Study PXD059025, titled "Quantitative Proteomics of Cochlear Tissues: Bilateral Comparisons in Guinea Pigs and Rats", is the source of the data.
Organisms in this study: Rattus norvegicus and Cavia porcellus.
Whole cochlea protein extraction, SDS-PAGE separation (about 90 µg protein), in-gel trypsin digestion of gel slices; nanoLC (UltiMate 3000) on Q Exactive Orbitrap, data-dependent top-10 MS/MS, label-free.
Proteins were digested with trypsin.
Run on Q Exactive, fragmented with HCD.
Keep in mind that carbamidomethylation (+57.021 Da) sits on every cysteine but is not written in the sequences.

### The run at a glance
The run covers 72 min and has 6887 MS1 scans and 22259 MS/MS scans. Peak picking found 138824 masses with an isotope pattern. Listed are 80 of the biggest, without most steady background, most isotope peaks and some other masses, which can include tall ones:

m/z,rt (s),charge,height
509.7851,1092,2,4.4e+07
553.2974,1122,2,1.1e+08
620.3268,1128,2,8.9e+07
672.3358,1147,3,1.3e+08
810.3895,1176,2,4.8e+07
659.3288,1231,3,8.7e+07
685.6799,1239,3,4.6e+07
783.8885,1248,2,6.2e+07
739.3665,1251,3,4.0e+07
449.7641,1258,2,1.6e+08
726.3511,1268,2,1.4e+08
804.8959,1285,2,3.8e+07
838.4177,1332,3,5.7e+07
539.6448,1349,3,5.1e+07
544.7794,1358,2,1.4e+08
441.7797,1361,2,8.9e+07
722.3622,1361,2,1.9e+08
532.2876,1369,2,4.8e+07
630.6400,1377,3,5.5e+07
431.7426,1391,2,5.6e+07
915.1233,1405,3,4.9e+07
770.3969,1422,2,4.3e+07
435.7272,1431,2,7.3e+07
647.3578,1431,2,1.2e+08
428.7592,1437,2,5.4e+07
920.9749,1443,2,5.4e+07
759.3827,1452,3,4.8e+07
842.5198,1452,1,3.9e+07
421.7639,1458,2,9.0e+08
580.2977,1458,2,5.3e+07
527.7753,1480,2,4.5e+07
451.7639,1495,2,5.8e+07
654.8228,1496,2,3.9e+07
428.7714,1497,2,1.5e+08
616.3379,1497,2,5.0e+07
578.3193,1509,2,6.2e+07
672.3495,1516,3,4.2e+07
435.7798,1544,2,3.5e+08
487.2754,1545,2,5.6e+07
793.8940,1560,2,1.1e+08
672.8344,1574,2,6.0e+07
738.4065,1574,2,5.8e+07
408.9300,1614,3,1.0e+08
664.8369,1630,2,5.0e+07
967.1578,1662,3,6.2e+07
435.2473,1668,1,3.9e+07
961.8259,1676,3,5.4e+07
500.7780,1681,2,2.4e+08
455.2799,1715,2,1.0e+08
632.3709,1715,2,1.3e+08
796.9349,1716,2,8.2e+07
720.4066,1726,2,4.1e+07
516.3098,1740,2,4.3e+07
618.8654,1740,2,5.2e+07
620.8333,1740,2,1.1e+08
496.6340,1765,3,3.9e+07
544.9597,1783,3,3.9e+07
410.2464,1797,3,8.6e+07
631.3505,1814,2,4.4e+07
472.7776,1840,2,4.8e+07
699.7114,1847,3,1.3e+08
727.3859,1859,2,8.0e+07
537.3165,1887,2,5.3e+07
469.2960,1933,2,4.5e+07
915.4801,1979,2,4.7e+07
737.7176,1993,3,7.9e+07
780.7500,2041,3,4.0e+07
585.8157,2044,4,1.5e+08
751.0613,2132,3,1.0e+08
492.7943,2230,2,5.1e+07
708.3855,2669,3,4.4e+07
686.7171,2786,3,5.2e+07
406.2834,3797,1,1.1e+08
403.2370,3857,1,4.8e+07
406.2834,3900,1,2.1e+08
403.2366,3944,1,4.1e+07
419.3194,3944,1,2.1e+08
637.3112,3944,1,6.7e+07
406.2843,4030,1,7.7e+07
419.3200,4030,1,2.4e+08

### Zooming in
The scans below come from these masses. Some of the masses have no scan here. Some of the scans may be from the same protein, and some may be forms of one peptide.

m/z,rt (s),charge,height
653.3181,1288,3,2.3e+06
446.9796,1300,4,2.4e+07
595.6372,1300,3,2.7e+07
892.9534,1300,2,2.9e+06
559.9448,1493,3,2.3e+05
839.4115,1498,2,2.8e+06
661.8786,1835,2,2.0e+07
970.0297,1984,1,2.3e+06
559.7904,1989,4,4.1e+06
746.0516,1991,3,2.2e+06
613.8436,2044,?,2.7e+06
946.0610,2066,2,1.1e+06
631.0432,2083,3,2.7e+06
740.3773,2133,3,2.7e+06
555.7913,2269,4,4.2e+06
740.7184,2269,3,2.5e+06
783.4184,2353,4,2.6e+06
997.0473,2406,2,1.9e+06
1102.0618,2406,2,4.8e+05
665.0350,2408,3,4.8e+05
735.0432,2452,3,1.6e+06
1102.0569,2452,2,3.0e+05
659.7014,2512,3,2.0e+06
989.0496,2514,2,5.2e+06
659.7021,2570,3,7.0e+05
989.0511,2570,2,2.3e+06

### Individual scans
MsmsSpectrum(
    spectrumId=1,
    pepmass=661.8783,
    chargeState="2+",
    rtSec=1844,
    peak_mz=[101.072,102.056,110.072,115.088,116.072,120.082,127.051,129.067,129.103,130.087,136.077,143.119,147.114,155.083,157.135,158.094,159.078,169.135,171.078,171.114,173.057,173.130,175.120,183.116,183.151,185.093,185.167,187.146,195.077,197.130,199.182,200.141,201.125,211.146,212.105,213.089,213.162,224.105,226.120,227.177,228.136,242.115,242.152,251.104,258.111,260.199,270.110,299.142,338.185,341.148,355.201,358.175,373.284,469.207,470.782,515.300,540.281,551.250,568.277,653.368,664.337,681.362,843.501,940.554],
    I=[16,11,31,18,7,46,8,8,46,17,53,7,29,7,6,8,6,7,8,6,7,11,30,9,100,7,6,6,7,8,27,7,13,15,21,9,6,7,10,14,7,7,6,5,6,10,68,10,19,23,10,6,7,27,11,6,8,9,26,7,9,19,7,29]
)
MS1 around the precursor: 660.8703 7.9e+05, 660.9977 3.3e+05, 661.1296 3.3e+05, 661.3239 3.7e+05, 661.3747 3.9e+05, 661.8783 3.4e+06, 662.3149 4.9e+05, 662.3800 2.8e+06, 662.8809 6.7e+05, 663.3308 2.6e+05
Labelled peaks:
147.114: y1
260.199: y2
373.284: y3
843.501: y7
940.554: y8
470.782: y8++
173.057: b2
270.110: b3
129.103: y1-H2O
130.087: y1-NH3
242.115: a3
101.072: imm Q
102.056: imm E
Likeliest peptide: GDPIPNEQVLIK
Estimated confidence: 0.99
Source protein: Alpha-1-inhibitor 3 (A1i3, P14046)

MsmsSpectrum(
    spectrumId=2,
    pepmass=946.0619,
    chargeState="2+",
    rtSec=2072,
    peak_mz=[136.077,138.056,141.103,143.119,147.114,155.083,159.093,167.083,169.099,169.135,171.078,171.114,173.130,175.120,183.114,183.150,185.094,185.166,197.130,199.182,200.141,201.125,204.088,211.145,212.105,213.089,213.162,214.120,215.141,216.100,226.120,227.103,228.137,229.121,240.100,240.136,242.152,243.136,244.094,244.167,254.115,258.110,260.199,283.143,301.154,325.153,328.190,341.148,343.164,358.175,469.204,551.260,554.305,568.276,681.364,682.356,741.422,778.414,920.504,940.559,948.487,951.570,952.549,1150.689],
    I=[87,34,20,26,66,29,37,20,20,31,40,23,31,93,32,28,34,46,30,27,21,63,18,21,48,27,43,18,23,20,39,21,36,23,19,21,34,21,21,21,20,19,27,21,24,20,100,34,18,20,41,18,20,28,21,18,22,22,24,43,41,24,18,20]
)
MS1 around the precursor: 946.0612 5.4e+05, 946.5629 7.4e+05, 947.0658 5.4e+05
Compared with scan 1, this peptide measures about 568.37 Da heavier. The peaks in common include that scan's y1, y2 and y8. Shifted by that mass: scan 1's b2 to 741.422 (b7 here).
Labelled peaks:
147.114: y1
260.199: y2
940.559: y8
1150.689: y10
213.162: b2
328.190: b3
741.422: b7
951.570: b9
185.166: a2
Likeliest peptide: LVDIKGDPIPNEQVLIK
Estimated confidence: 0.90
Source protein: Alpha-1-inhibitor 3 (A1i3, P14046)

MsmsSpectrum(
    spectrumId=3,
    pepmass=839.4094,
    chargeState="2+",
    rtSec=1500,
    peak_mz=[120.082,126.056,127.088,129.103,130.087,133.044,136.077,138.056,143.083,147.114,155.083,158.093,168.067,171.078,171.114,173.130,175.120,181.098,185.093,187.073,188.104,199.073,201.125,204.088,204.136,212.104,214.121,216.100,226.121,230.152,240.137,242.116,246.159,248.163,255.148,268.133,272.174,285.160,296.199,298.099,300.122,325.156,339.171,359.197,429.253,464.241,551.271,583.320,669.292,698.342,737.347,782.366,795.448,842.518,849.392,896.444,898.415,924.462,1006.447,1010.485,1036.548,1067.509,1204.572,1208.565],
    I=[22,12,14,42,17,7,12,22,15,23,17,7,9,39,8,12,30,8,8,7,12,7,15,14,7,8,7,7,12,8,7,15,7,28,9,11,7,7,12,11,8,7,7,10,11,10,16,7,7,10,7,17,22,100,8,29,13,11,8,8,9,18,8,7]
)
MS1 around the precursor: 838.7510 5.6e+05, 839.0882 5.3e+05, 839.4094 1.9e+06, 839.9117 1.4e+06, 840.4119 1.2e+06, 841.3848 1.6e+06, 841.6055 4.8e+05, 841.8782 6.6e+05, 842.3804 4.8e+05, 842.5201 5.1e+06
Labelled peaks:
147.114: y1
248.163: y2
464.241: y4
551.271: y5
698.342: y6
896.444: y8
1010.485: y9
1067.509: y10
1204.572: y11
201.125: b2
782.366: b7
129.103: y1-H2O
130.087: y1-NH3
230.152: y2-H2O
359.197: y3-H2O
296.199: b3-H2O
173.130: a2
120.082: imm F
133.044: imm C(cam)
Likeliest peptide: ISLCHGNPTFSSETK
Estimated confidence: 0.99
Source protein: Alpha-1-inhibitor 3 (A1i3, P14046)

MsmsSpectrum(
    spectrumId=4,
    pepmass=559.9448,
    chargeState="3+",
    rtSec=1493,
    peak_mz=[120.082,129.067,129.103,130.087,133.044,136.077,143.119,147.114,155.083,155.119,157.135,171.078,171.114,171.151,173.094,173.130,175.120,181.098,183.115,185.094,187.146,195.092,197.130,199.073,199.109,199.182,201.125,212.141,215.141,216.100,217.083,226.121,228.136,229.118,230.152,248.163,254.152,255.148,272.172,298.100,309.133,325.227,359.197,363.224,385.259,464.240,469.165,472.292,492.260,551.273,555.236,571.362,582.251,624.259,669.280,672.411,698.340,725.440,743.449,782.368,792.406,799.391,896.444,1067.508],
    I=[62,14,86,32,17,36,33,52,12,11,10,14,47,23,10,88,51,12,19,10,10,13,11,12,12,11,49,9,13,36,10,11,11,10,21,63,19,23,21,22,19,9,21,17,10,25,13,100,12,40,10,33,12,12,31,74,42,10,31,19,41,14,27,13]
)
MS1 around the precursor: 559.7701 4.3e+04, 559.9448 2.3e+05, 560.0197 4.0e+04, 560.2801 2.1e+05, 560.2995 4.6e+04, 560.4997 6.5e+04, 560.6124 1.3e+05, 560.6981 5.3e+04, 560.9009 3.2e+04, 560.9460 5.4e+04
The same neutral mass as scan 3, at another charge and at about the same time. Recurring here: that scan's b7, y1, y2, y4, y5, y6, y8 and y10.
Labelled peaks:
147.114: y1
248.163: y2
464.240: y4
551.273: y5
698.340: y6
799.391: y7
896.444: y8
1067.508: y10
201.125: b2
782.368: b7
129.103: y1-H2O
130.087: y1-NH3
230.152: y2-H2O
359.197: y3-H2O
183.115: b2-H2O
173.130: a2
309.133: HGN internal
469.165: CHGN internal
120.082: imm F
133.044: imm C(cam)
Likeliest peptide: ISLCHGNPTFSSETK
Estimated confidence: 0.99
Source protein: Alpha-1-inhibitor 3 (A1i3, P14046)

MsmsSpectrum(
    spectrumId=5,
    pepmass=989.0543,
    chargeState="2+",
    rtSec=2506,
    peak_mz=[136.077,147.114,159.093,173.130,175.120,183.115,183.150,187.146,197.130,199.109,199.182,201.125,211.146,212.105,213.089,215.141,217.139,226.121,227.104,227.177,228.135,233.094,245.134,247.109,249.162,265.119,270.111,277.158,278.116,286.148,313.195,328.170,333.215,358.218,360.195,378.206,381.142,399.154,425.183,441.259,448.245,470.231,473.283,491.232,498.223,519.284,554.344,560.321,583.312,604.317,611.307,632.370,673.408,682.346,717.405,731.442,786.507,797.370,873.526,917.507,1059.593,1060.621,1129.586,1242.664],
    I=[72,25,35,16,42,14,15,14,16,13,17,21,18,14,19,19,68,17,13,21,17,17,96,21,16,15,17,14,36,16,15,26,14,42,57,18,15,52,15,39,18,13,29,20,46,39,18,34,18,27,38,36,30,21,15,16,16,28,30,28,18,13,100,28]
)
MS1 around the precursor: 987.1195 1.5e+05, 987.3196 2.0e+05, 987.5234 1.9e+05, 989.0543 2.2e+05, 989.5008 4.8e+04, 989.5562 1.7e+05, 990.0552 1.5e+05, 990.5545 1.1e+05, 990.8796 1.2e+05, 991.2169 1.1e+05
Labelled peaks:
147.114: y1
333.215: y3
448.245: y4
519.284: y5
632.370: y6
731.442: y7
917.507: y9
1129.586: y11
1242.664: y12
245.134: b2
358.218: b3
604.317: b5-H2O
717.405: b6-H2O
217.139: a2
270.111: PDG internal
360.195: IYT-H2O internal
378.206: IYT internal
399.154: PDGE internal
498.223: PDGEV internal
611.307: PDGEVI internal
136.077: imm Y
Likeliest peptide: MLIYTILPDGEVIADSVK
Estimated confidence: 0.99
Source protein: Alpha-1-inhibitor 3 (A1i3, P14046) (or a close relative)

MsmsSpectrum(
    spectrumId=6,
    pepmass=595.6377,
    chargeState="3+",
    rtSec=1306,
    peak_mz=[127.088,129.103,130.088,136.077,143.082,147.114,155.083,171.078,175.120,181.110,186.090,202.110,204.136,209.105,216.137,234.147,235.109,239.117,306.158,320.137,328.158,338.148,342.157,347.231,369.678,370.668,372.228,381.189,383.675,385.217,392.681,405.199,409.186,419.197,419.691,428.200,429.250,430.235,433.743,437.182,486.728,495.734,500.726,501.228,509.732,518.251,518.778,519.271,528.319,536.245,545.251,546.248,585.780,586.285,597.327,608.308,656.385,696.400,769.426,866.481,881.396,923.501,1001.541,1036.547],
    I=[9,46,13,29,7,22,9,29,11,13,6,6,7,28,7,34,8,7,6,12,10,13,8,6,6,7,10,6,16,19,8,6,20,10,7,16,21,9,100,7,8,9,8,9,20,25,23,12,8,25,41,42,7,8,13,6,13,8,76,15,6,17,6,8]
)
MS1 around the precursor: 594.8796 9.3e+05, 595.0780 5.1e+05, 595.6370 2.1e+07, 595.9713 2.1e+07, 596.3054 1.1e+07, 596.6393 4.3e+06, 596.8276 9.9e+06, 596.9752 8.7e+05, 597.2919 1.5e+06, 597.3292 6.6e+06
Labelled peaks:
147.114: y1
234.147: y2
347.231: y3
597.327: y5
696.400: y6
1001.541: y9
209.105: b2
338.148: b3
409.186: b4
546.248: b5
342.157: b6++
392.681: b7++
428.200: b8++
509.732: b9++
545.251: b10++
129.103: y1-H2O
130.088: y1-NH3
216.137: y2-H2O
320.137: b3-H2O
383.675: b7-H2O++
419.197: b8-H2O++
500.726: b9-H2O++
536.245: b10-H2O++
585.780: b11-H2O++
181.110: a2
381.189: a4
518.251: a5
235.109: AY internal
239.117: HT internal
136.077: imm Y
501.228: b9-H2O++ isotope
586.285: b11-H2O++ isotope
Likeliest peptide: HAEAHHTAYAVYSLSK
Estimated confidence: 0.99
Source protein: Alpha-1-inhibitor 3 (A1i3, P14046) (or a close relative)

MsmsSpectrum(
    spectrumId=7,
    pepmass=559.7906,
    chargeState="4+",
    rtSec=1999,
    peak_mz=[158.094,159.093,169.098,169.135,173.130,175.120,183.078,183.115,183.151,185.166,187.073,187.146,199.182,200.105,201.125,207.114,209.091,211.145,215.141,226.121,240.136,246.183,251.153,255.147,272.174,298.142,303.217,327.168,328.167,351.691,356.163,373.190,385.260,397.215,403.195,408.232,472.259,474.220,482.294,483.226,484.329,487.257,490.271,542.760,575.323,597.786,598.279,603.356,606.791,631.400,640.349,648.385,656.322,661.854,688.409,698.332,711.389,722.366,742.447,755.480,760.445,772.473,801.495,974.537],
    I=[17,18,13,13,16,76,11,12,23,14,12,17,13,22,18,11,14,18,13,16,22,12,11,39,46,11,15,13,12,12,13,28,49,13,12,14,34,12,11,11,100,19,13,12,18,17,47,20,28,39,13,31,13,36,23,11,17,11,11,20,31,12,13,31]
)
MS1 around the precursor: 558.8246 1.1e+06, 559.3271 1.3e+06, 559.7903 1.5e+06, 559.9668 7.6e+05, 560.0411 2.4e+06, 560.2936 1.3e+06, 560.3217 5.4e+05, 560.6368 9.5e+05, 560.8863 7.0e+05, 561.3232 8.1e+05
Labelled peaks:
175.120: y1
272.174: y2
385.260: y3
484.329: y4
631.400: y5
760.445: y6
158.094: y1-NH3
255.147: y2-NH3
483.226: b9-NH3++
606.791: b11-H2O++
656.322: b12-H2O++
Likeliest peptide: QSGVKEEHSFTVM(+15.99)EFVLPR
Estimated confidence: 0.90
Source protein: Alpha-1-inhibitor 3 (A1i3, P14046) (or a close relative)

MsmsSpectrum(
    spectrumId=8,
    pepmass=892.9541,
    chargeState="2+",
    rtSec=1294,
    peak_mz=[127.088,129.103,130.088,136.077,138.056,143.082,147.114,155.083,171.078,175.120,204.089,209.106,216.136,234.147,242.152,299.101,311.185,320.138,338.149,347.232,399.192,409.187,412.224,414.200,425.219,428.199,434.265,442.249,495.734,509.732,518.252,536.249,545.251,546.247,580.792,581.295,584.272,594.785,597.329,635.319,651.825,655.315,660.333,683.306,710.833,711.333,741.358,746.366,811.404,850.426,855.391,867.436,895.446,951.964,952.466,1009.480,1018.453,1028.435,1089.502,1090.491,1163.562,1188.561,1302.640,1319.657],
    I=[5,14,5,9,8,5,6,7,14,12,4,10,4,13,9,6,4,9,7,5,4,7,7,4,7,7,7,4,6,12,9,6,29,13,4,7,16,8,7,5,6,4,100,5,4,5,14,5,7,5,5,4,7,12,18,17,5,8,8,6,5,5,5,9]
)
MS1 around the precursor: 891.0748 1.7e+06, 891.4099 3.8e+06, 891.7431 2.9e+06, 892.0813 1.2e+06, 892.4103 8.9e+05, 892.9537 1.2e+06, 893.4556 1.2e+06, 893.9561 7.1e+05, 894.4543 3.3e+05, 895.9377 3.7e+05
The same neutral mass as scan 6, at another charge and at about the same time. Recurring here: scan 6's b5, b8++, b9++, b10++, y1, y2, y3 and y5.
Labelled peaks:
147.114: y1
234.147: y2
347.232: y3
434.265: y4
597.329: y5
209.106: b2
338.149: b3
409.187: b4
546.247: b5
683.306: b6
855.391: b8
428.199: b8++
1018.453: b9
509.732: b9++
1089.502: b10
545.251: b10++
1188.561: b11
594.785: b11++
129.103: y1-H2O
130.088: y1-NH3
216.136: y2-H2O
320.138: b3-H2O
536.249: b10-H2O++
710.833: b13-H2O++
518.252: a5
655.315: a6
136.077: imm Y
711.333: b13-H2O++ isotope
Likeliest peptide: HAEAHHTAYAVYSLSK
Estimated confidence: 0.99
Source protein: Alpha-1-inhibitor 3 (A1i3, P14046) (or a close relative)

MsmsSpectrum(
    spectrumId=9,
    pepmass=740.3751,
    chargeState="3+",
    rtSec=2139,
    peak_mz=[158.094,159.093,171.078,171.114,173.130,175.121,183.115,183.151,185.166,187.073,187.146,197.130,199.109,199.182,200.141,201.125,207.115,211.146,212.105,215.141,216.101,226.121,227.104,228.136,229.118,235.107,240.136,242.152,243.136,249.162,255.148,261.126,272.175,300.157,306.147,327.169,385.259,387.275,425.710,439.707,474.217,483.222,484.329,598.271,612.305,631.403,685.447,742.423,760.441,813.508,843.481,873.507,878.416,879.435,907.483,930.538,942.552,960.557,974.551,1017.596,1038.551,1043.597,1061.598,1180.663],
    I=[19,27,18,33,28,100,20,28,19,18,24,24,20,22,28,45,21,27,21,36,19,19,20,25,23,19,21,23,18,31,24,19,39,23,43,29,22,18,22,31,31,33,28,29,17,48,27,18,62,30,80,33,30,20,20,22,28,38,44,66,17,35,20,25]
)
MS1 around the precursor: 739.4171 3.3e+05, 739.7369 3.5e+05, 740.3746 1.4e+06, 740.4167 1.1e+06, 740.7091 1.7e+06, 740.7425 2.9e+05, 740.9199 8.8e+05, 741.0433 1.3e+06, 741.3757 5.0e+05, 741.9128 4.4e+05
Compared with scan 7, this peptide measures about 17.03 Da lighter. Recurring here: that scan's y1, y2, y3, y4, y5 and y6.
Labelled peaks:
175.121: y1
272.175: y2
385.259: y3
484.329: y4
631.403: y5
760.441: y6
907.483: y7
612.305: b6
878.416: b8
439.707: b8++
483.222: b9++
158.094: y1-NH3
255.148: y2-NH3
742.423: y6-H2O
843.481: y7-CH4SO
942.552: y8-CH4SO
1043.597: y9-CH4SO
474.217: b9-H2O++
598.271: b11-H2O++
171.078: a2
Likeliest peptide: (-17.03)-QSGVKEEHSFTVM(+15.99)EFVLPR
Estimated confidence: 0.99
Source protein: Alpha-1-inhibitor 3 (A1i3, P14046) (or a close relative)
Another precursor seems to contribute: LGEYGFQNALIVR, 2+, precursor 740.41. Ions: b2 171.114, b3 300.157, y3 387.275, y6 685.447, y7 813.508, y9 1017.596, y10 1180.663

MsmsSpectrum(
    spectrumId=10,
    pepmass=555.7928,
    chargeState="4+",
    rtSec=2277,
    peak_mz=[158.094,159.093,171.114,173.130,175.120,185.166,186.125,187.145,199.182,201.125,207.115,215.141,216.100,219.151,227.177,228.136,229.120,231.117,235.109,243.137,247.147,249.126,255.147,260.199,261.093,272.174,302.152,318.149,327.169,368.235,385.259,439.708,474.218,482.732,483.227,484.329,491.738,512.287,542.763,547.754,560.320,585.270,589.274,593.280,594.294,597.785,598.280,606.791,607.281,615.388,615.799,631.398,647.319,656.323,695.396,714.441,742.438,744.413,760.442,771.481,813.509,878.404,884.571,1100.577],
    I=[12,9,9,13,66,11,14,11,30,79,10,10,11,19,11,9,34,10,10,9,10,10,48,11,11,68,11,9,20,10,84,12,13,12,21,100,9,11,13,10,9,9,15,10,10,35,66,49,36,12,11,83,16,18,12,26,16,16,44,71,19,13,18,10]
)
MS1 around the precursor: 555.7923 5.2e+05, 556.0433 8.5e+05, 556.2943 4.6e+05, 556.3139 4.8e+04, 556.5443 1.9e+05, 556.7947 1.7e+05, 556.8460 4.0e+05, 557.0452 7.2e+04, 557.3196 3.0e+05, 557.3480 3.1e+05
Compared with scan 7, the neutral mass is about 15.99 Da lighter. Recurring here: that scan's y1, y2, y3, y4, y5 and y6.
Labelled peaks:
175.120: y1
272.174: y2
385.259: y3
484.329: y4
631.398: y5
760.442: y6
216.100: b2
491.738: b9++
615.799: b11++
158.094: y1-NH3
255.147: y2-NH3
368.235: y3-NH3
742.438: y6-H2O
878.404: b8-NH3
439.708: b8-NH3++
482.732: b9-H2O++
483.227: b9-NH3++
606.791: b11-H2O++
607.281: b11-NH3++
656.323: b12-H2O++
173.130: TV-CO internal
201.125: TV internal
207.115: SF-CO internal
219.151: FV-CO internal
231.117: VM internal
235.109: SF internal
247.147: FV internal
249.126: FT internal
261.093: ME internal
Likeliest peptide: QSGVKEEHSFTVMEFVLPR
Estimated confidence: 0.99
Source protein: Alpha-1-inhibitor 3 (A1i3, P14046) (or a close relative)

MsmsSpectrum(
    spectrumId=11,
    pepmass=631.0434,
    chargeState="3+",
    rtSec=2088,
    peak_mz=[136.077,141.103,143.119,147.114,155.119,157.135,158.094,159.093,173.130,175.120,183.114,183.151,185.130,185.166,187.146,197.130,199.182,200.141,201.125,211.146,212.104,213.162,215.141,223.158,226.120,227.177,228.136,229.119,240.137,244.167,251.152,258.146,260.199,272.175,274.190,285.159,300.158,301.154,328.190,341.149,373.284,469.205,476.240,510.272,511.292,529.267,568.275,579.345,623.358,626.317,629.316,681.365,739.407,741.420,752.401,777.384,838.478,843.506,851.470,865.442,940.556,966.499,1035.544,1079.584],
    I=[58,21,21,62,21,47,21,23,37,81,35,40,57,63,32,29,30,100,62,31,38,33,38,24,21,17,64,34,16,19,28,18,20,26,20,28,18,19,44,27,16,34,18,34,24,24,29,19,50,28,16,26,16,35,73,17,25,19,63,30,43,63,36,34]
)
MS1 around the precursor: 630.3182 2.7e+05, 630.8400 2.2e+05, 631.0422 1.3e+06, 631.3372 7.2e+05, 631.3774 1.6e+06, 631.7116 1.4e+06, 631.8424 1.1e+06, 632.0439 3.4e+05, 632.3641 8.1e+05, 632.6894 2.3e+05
Same neutral mass as scan 2, in a different charge state and at about the same time. Recurring here: that scan's b2, b3, b7, y1, y2 and y8.
Labelled peaks:
147.114: y1
260.199: y2
373.284: y3
187.146: y3++
843.506: y7
940.556: y8
213.162: b2
328.190: b3
741.420: b7
838.478: b8
185.166: a2
Likeliest peptide: LVDIKGDPIPNEQVLIK
Estimated confidence: 0.99
Source protein: Alpha-1-inhibitor 3 (A1i3, P14046)

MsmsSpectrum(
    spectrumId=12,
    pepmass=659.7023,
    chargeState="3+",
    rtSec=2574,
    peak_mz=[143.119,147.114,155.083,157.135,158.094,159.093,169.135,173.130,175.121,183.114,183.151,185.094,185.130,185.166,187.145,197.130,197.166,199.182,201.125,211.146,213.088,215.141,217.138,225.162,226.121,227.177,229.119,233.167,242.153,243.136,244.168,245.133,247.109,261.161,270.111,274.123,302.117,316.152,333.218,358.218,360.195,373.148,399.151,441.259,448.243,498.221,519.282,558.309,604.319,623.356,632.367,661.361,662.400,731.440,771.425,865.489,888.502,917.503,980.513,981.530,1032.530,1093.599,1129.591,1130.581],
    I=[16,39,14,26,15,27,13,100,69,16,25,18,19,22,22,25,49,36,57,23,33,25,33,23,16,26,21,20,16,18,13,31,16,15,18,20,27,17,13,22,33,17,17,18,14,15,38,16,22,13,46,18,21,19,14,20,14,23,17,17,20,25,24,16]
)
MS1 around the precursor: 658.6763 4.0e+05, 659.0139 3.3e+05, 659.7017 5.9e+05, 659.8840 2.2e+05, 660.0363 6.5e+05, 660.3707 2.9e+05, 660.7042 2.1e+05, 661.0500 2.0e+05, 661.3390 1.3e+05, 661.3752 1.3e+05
The same neutral mass as scan 5, at another charge. Shared peaks include scan 5's y1, y3, y4, y5, y6, y7, y9 and y11.
Labelled peaks:
147.114: y1
333.218: y3
448.243: y4
519.282: y5
632.367: y6
731.440: y7
917.503: y9
1032.530: y10
1129.591: y11
245.133: b2
358.218: b3
604.319: b5-H2O
217.138: a2
270.111: PDG internal
399.151: PDGE internal
498.221: PDGEV internal
Likeliest peptide: MLIYTILPDGEVIADSVK
Estimated confidence: 0.99
Source protein: Alpha-1-inhibitor 3 (A1i3, P14046) (or a close relative)

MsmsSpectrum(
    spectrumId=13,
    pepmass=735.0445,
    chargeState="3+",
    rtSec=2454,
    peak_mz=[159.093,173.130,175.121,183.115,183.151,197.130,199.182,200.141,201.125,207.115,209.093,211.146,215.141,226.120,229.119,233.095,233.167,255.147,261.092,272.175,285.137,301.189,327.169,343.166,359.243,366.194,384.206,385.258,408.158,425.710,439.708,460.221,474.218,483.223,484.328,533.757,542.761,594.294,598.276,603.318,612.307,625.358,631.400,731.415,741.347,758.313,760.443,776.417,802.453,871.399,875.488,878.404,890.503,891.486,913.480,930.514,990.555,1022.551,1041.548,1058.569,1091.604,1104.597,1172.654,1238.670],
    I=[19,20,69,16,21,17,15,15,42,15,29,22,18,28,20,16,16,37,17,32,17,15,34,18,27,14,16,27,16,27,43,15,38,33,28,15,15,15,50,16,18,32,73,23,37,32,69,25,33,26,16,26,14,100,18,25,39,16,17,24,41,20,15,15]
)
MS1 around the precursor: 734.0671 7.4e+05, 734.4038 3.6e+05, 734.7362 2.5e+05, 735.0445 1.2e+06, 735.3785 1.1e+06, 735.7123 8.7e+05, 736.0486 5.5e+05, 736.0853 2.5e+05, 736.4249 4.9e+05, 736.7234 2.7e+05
Against scan 9, this peptide measures about 15.99 Da lighter. The peaks in common include scan 9's b8++, b9++, y1, y2, y3, y4, y5 and y6. Shifted by that mass: that scan's y7 to 891.486.
Labelled peaks:
175.121: y1
272.175: y2
385.258: y3
484.328: y4
631.400: y5
760.443: y6
891.486: y7
990.555: y8
1091.604: y9
1238.670: y10
612.307: b6
741.347: b7
878.404: b8
439.708: b8++
483.223: b9++
255.147: y2-NH3
594.294: b6-H2O
474.218: b9-H2O++
598.276: b11-H2O++
173.130: TV-CO internal
183.115: TV-H2O internal
183.151: LP-CO internal
201.125: TV internal
211.146: LP internal
261.092: ME internal
Likeliest peptide: (-17.03)-QSGVKEEHSFTVMEFVLPR
Estimated confidence: 0.99
Source protein: Alpha-1-inhibitor 3 (A1i3, P14046) (or a close relative)

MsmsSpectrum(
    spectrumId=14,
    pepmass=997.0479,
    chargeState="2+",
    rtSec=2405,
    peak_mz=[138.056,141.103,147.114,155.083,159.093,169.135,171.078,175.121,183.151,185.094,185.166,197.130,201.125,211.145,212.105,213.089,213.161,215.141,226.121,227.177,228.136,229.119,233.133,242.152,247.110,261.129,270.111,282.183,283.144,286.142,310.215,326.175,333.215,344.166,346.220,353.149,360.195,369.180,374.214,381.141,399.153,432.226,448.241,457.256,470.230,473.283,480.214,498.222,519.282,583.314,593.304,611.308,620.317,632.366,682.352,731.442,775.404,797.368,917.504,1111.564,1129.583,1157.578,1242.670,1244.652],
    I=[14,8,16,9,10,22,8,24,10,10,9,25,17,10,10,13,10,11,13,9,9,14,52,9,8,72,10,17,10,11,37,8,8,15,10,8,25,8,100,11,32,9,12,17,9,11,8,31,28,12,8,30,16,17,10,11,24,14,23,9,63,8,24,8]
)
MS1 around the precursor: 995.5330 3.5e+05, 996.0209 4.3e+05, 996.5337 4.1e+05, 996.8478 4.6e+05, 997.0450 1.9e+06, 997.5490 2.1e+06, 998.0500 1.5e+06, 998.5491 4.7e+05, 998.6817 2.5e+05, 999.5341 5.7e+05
Compared with scan 5, the neutral mass is about 15.99 Da heavier. The peaks in common include that scan's y3, y4, y5, y6, y7, y9, y11 and y12. Shifted by that mass: that scan's b2 to 261.129, b3 to 374.214.
Labelled peaks:
147.114: y1
333.215: y3
448.241: y4
519.282: y5
632.366: y6
731.442: y7
917.504: y9
1129.583: y11
1242.670: y12
261.129: b2
374.214: b3
1111.564: y11-H2O
197.130: b2-CH4SO
310.215: b3-CH4SO
473.283: b4-CH4SO
620.317: b5-H2O
233.133: a2
346.220: a3
183.151: LP-CO internal
185.094: PD-CO internal
185.166: VI-CO internal
201.125: EV-CO internal
211.145: LP internal
213.089: PD internal
213.161: VI internal
215.141: TI internal
227.177: LI internal
229.119: EV internal
270.111: PDG internal
286.142: GEV internal
326.175: LPD internal
399.153: PDGE internal
498.222: PDGEV internal
611.308: PDGEVI internal
Likeliest peptide: M(+15.99)LIYTILPDGEVIADSVK
Estimated confidence: 0.99
Source protein: Alpha-1-inhibitor 3 (A1i3, P14046) (or a close relative)

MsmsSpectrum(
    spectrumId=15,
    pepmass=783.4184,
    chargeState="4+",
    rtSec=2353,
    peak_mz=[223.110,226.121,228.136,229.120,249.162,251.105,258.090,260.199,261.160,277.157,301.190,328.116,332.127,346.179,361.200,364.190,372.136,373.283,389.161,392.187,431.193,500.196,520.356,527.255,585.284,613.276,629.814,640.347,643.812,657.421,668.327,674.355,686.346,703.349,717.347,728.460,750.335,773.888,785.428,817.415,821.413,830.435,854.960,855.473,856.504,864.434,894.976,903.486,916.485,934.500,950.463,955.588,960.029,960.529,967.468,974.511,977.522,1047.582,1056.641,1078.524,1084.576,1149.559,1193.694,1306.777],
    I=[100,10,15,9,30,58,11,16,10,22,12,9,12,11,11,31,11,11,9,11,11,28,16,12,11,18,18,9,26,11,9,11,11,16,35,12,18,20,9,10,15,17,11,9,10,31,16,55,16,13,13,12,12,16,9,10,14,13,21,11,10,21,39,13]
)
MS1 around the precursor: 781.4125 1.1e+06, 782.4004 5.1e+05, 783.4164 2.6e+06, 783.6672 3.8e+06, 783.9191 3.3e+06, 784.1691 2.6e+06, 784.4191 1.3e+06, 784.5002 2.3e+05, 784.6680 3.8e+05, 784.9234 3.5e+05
Labelled peaks:
260.199: y2
373.283: y3
520.356: y4
657.421: y5
728.460: y6
856.504: y7
955.588: y8
1056.641: y9
1193.694: y10
1306.777: y11
854.960: y14++
903.486: y15++
960.029: y16++
251.105: b2
364.190: b3
527.255: b4
640.347: b5
894.976: y15-NH3++
346.179: b3-H2O
223.110: a2
228.136: VQ internal
229.120: LD internal
249.162: YI-CO internal
261.160: FI internal
277.157: YI internal
372.136: PCN internal
392.187: YLD internal
500.196: PCNQ internal
960.529: y16++ isotope
Likeliest peptide: SYIYLDTEAGVLPCNQIHTVQAHFILK
Estimated confidence: 0.99
Source protein: Alpha-1-inhibitor 3 (A1i3, P14046) (or a close relative)

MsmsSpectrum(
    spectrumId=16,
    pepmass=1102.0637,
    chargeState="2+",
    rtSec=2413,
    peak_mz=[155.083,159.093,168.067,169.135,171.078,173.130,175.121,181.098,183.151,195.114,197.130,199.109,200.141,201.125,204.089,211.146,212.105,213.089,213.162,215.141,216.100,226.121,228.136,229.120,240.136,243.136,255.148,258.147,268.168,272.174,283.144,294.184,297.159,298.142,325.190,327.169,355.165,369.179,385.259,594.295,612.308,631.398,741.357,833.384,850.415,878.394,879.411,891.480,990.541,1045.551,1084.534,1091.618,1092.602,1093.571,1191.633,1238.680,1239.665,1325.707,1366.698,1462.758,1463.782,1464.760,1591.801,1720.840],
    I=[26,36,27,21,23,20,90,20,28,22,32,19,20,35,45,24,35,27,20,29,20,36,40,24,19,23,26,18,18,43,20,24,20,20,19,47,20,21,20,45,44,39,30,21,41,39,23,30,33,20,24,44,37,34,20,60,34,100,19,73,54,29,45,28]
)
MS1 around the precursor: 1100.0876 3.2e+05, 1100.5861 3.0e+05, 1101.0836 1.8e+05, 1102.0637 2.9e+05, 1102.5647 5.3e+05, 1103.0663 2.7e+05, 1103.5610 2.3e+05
Same neutral mass as scan 13, at another charge. Recurring here: scan 13's y1, y2, y3, y5, y7, y8, y9 and y10.
Labelled peaks:
175.121: y1
272.174: y2
385.259: y3
631.398: y5
891.480: y7
990.541: y8
1091.618: y9
1238.680: y10
1325.707: y11
1462.758: y12
1591.801: y13
1720.840: y14
355.165: b4
612.308: b6
741.357: b7
878.394: b8
255.148: y2-NH3
594.295: b6-H2O
171.078: a2
327.169: a4
850.415: a8
Likeliest peptide: (-17.03)-QSGVKEEHSFTVMEFVLPR
Estimated confidence: 0.99
Source protein: Alpha-1-inhibitor 3 (A1i3, P14046) (or a close relative)

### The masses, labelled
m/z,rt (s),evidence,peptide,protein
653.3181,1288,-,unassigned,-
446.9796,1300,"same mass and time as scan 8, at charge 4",HAEAHHTAYAVYSLSK,A1i3 (or a close relative)
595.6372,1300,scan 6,HAEAHHTAYAVYSLSK,A1i3 (or a close relative)
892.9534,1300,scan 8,HAEAHHTAYAVYSLSK,A1i3 (or a close relative)
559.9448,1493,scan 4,ISLCHGNPTFSSETK,A1i3
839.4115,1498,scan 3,ISLCHGNPTFSSETK,A1i3
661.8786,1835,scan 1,GDPIPNEQVLIK,A1i3
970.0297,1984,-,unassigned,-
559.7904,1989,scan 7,QSGVKEEHSFTVM(+15.99)EFVLPR,A1i3 (or a close relative)
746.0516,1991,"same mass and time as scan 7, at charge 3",QSGVKEEHSFTVM(+15.99)EFVLPR,A1i3 (or a close relative)
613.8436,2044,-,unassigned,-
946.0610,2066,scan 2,LVDIKGDPIPNEQVLIK,A1i3
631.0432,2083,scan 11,LVDIKGDPIPNEQVLIK,A1i3
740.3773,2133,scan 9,(-17.03)-QSGVKEEHSFTVM(+15.99)EFVLPR,A1i3 (or a close relative)
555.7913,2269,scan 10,QSGVKEEHSFTVMEFVLPR,A1i3 (or a close relative)
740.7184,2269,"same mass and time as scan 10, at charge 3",QSGVKEEHSFTVMEFVLPR,A1i3 (or a close relative)
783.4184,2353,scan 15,SYIYLDTEAGVLPCNQIHTVQAHFILK,A1i3 (or a close relative)
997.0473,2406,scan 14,M(+15.99)LIYTILPDGEVIADSVK,A1i3 (or a close relative)
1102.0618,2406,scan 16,(-17.03)-QSGVKEEHSFTVMEFVLPR,A1i3 (or a close relative)
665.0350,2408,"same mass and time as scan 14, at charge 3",M(+15.99)LIYTILPDGEVIADSVK,A1i3 (or a close relative)
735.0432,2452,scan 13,(-17.03)-QSGVKEEHSFTVMEFVLPR,A1i3 (or a close relative)
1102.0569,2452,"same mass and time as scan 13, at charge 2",(-17.03)-QSGVKEEHSFTVMEFVLPR,A1i3 (or a close relative)
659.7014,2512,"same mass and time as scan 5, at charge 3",MLIYTILPDGEVIADSVK,A1i3 (or a close relative)
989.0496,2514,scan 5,MLIYTILPDGEVIADSVK,A1i3 (or a close relative)
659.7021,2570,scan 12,MLIYTILPDGEVIADSVK,A1i3 (or a close relative)
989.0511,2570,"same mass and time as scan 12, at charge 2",MLIYTILPDGEVIADSVK,A1i3 (or a close relative)

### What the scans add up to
- Scans 1, 2, 3, 4, 5, 6, 7, 8, 9, 10, 11, 12, 13, 14, 15 and 16: 7 peptides of Alpha-1-inhibitor 3 (A1i3, P14046). These scans cover residues 210-228, 266-280, 369-385, 439-481 and 540-557 of its 1477 residues. 4 of the peptides could also come from a close relative.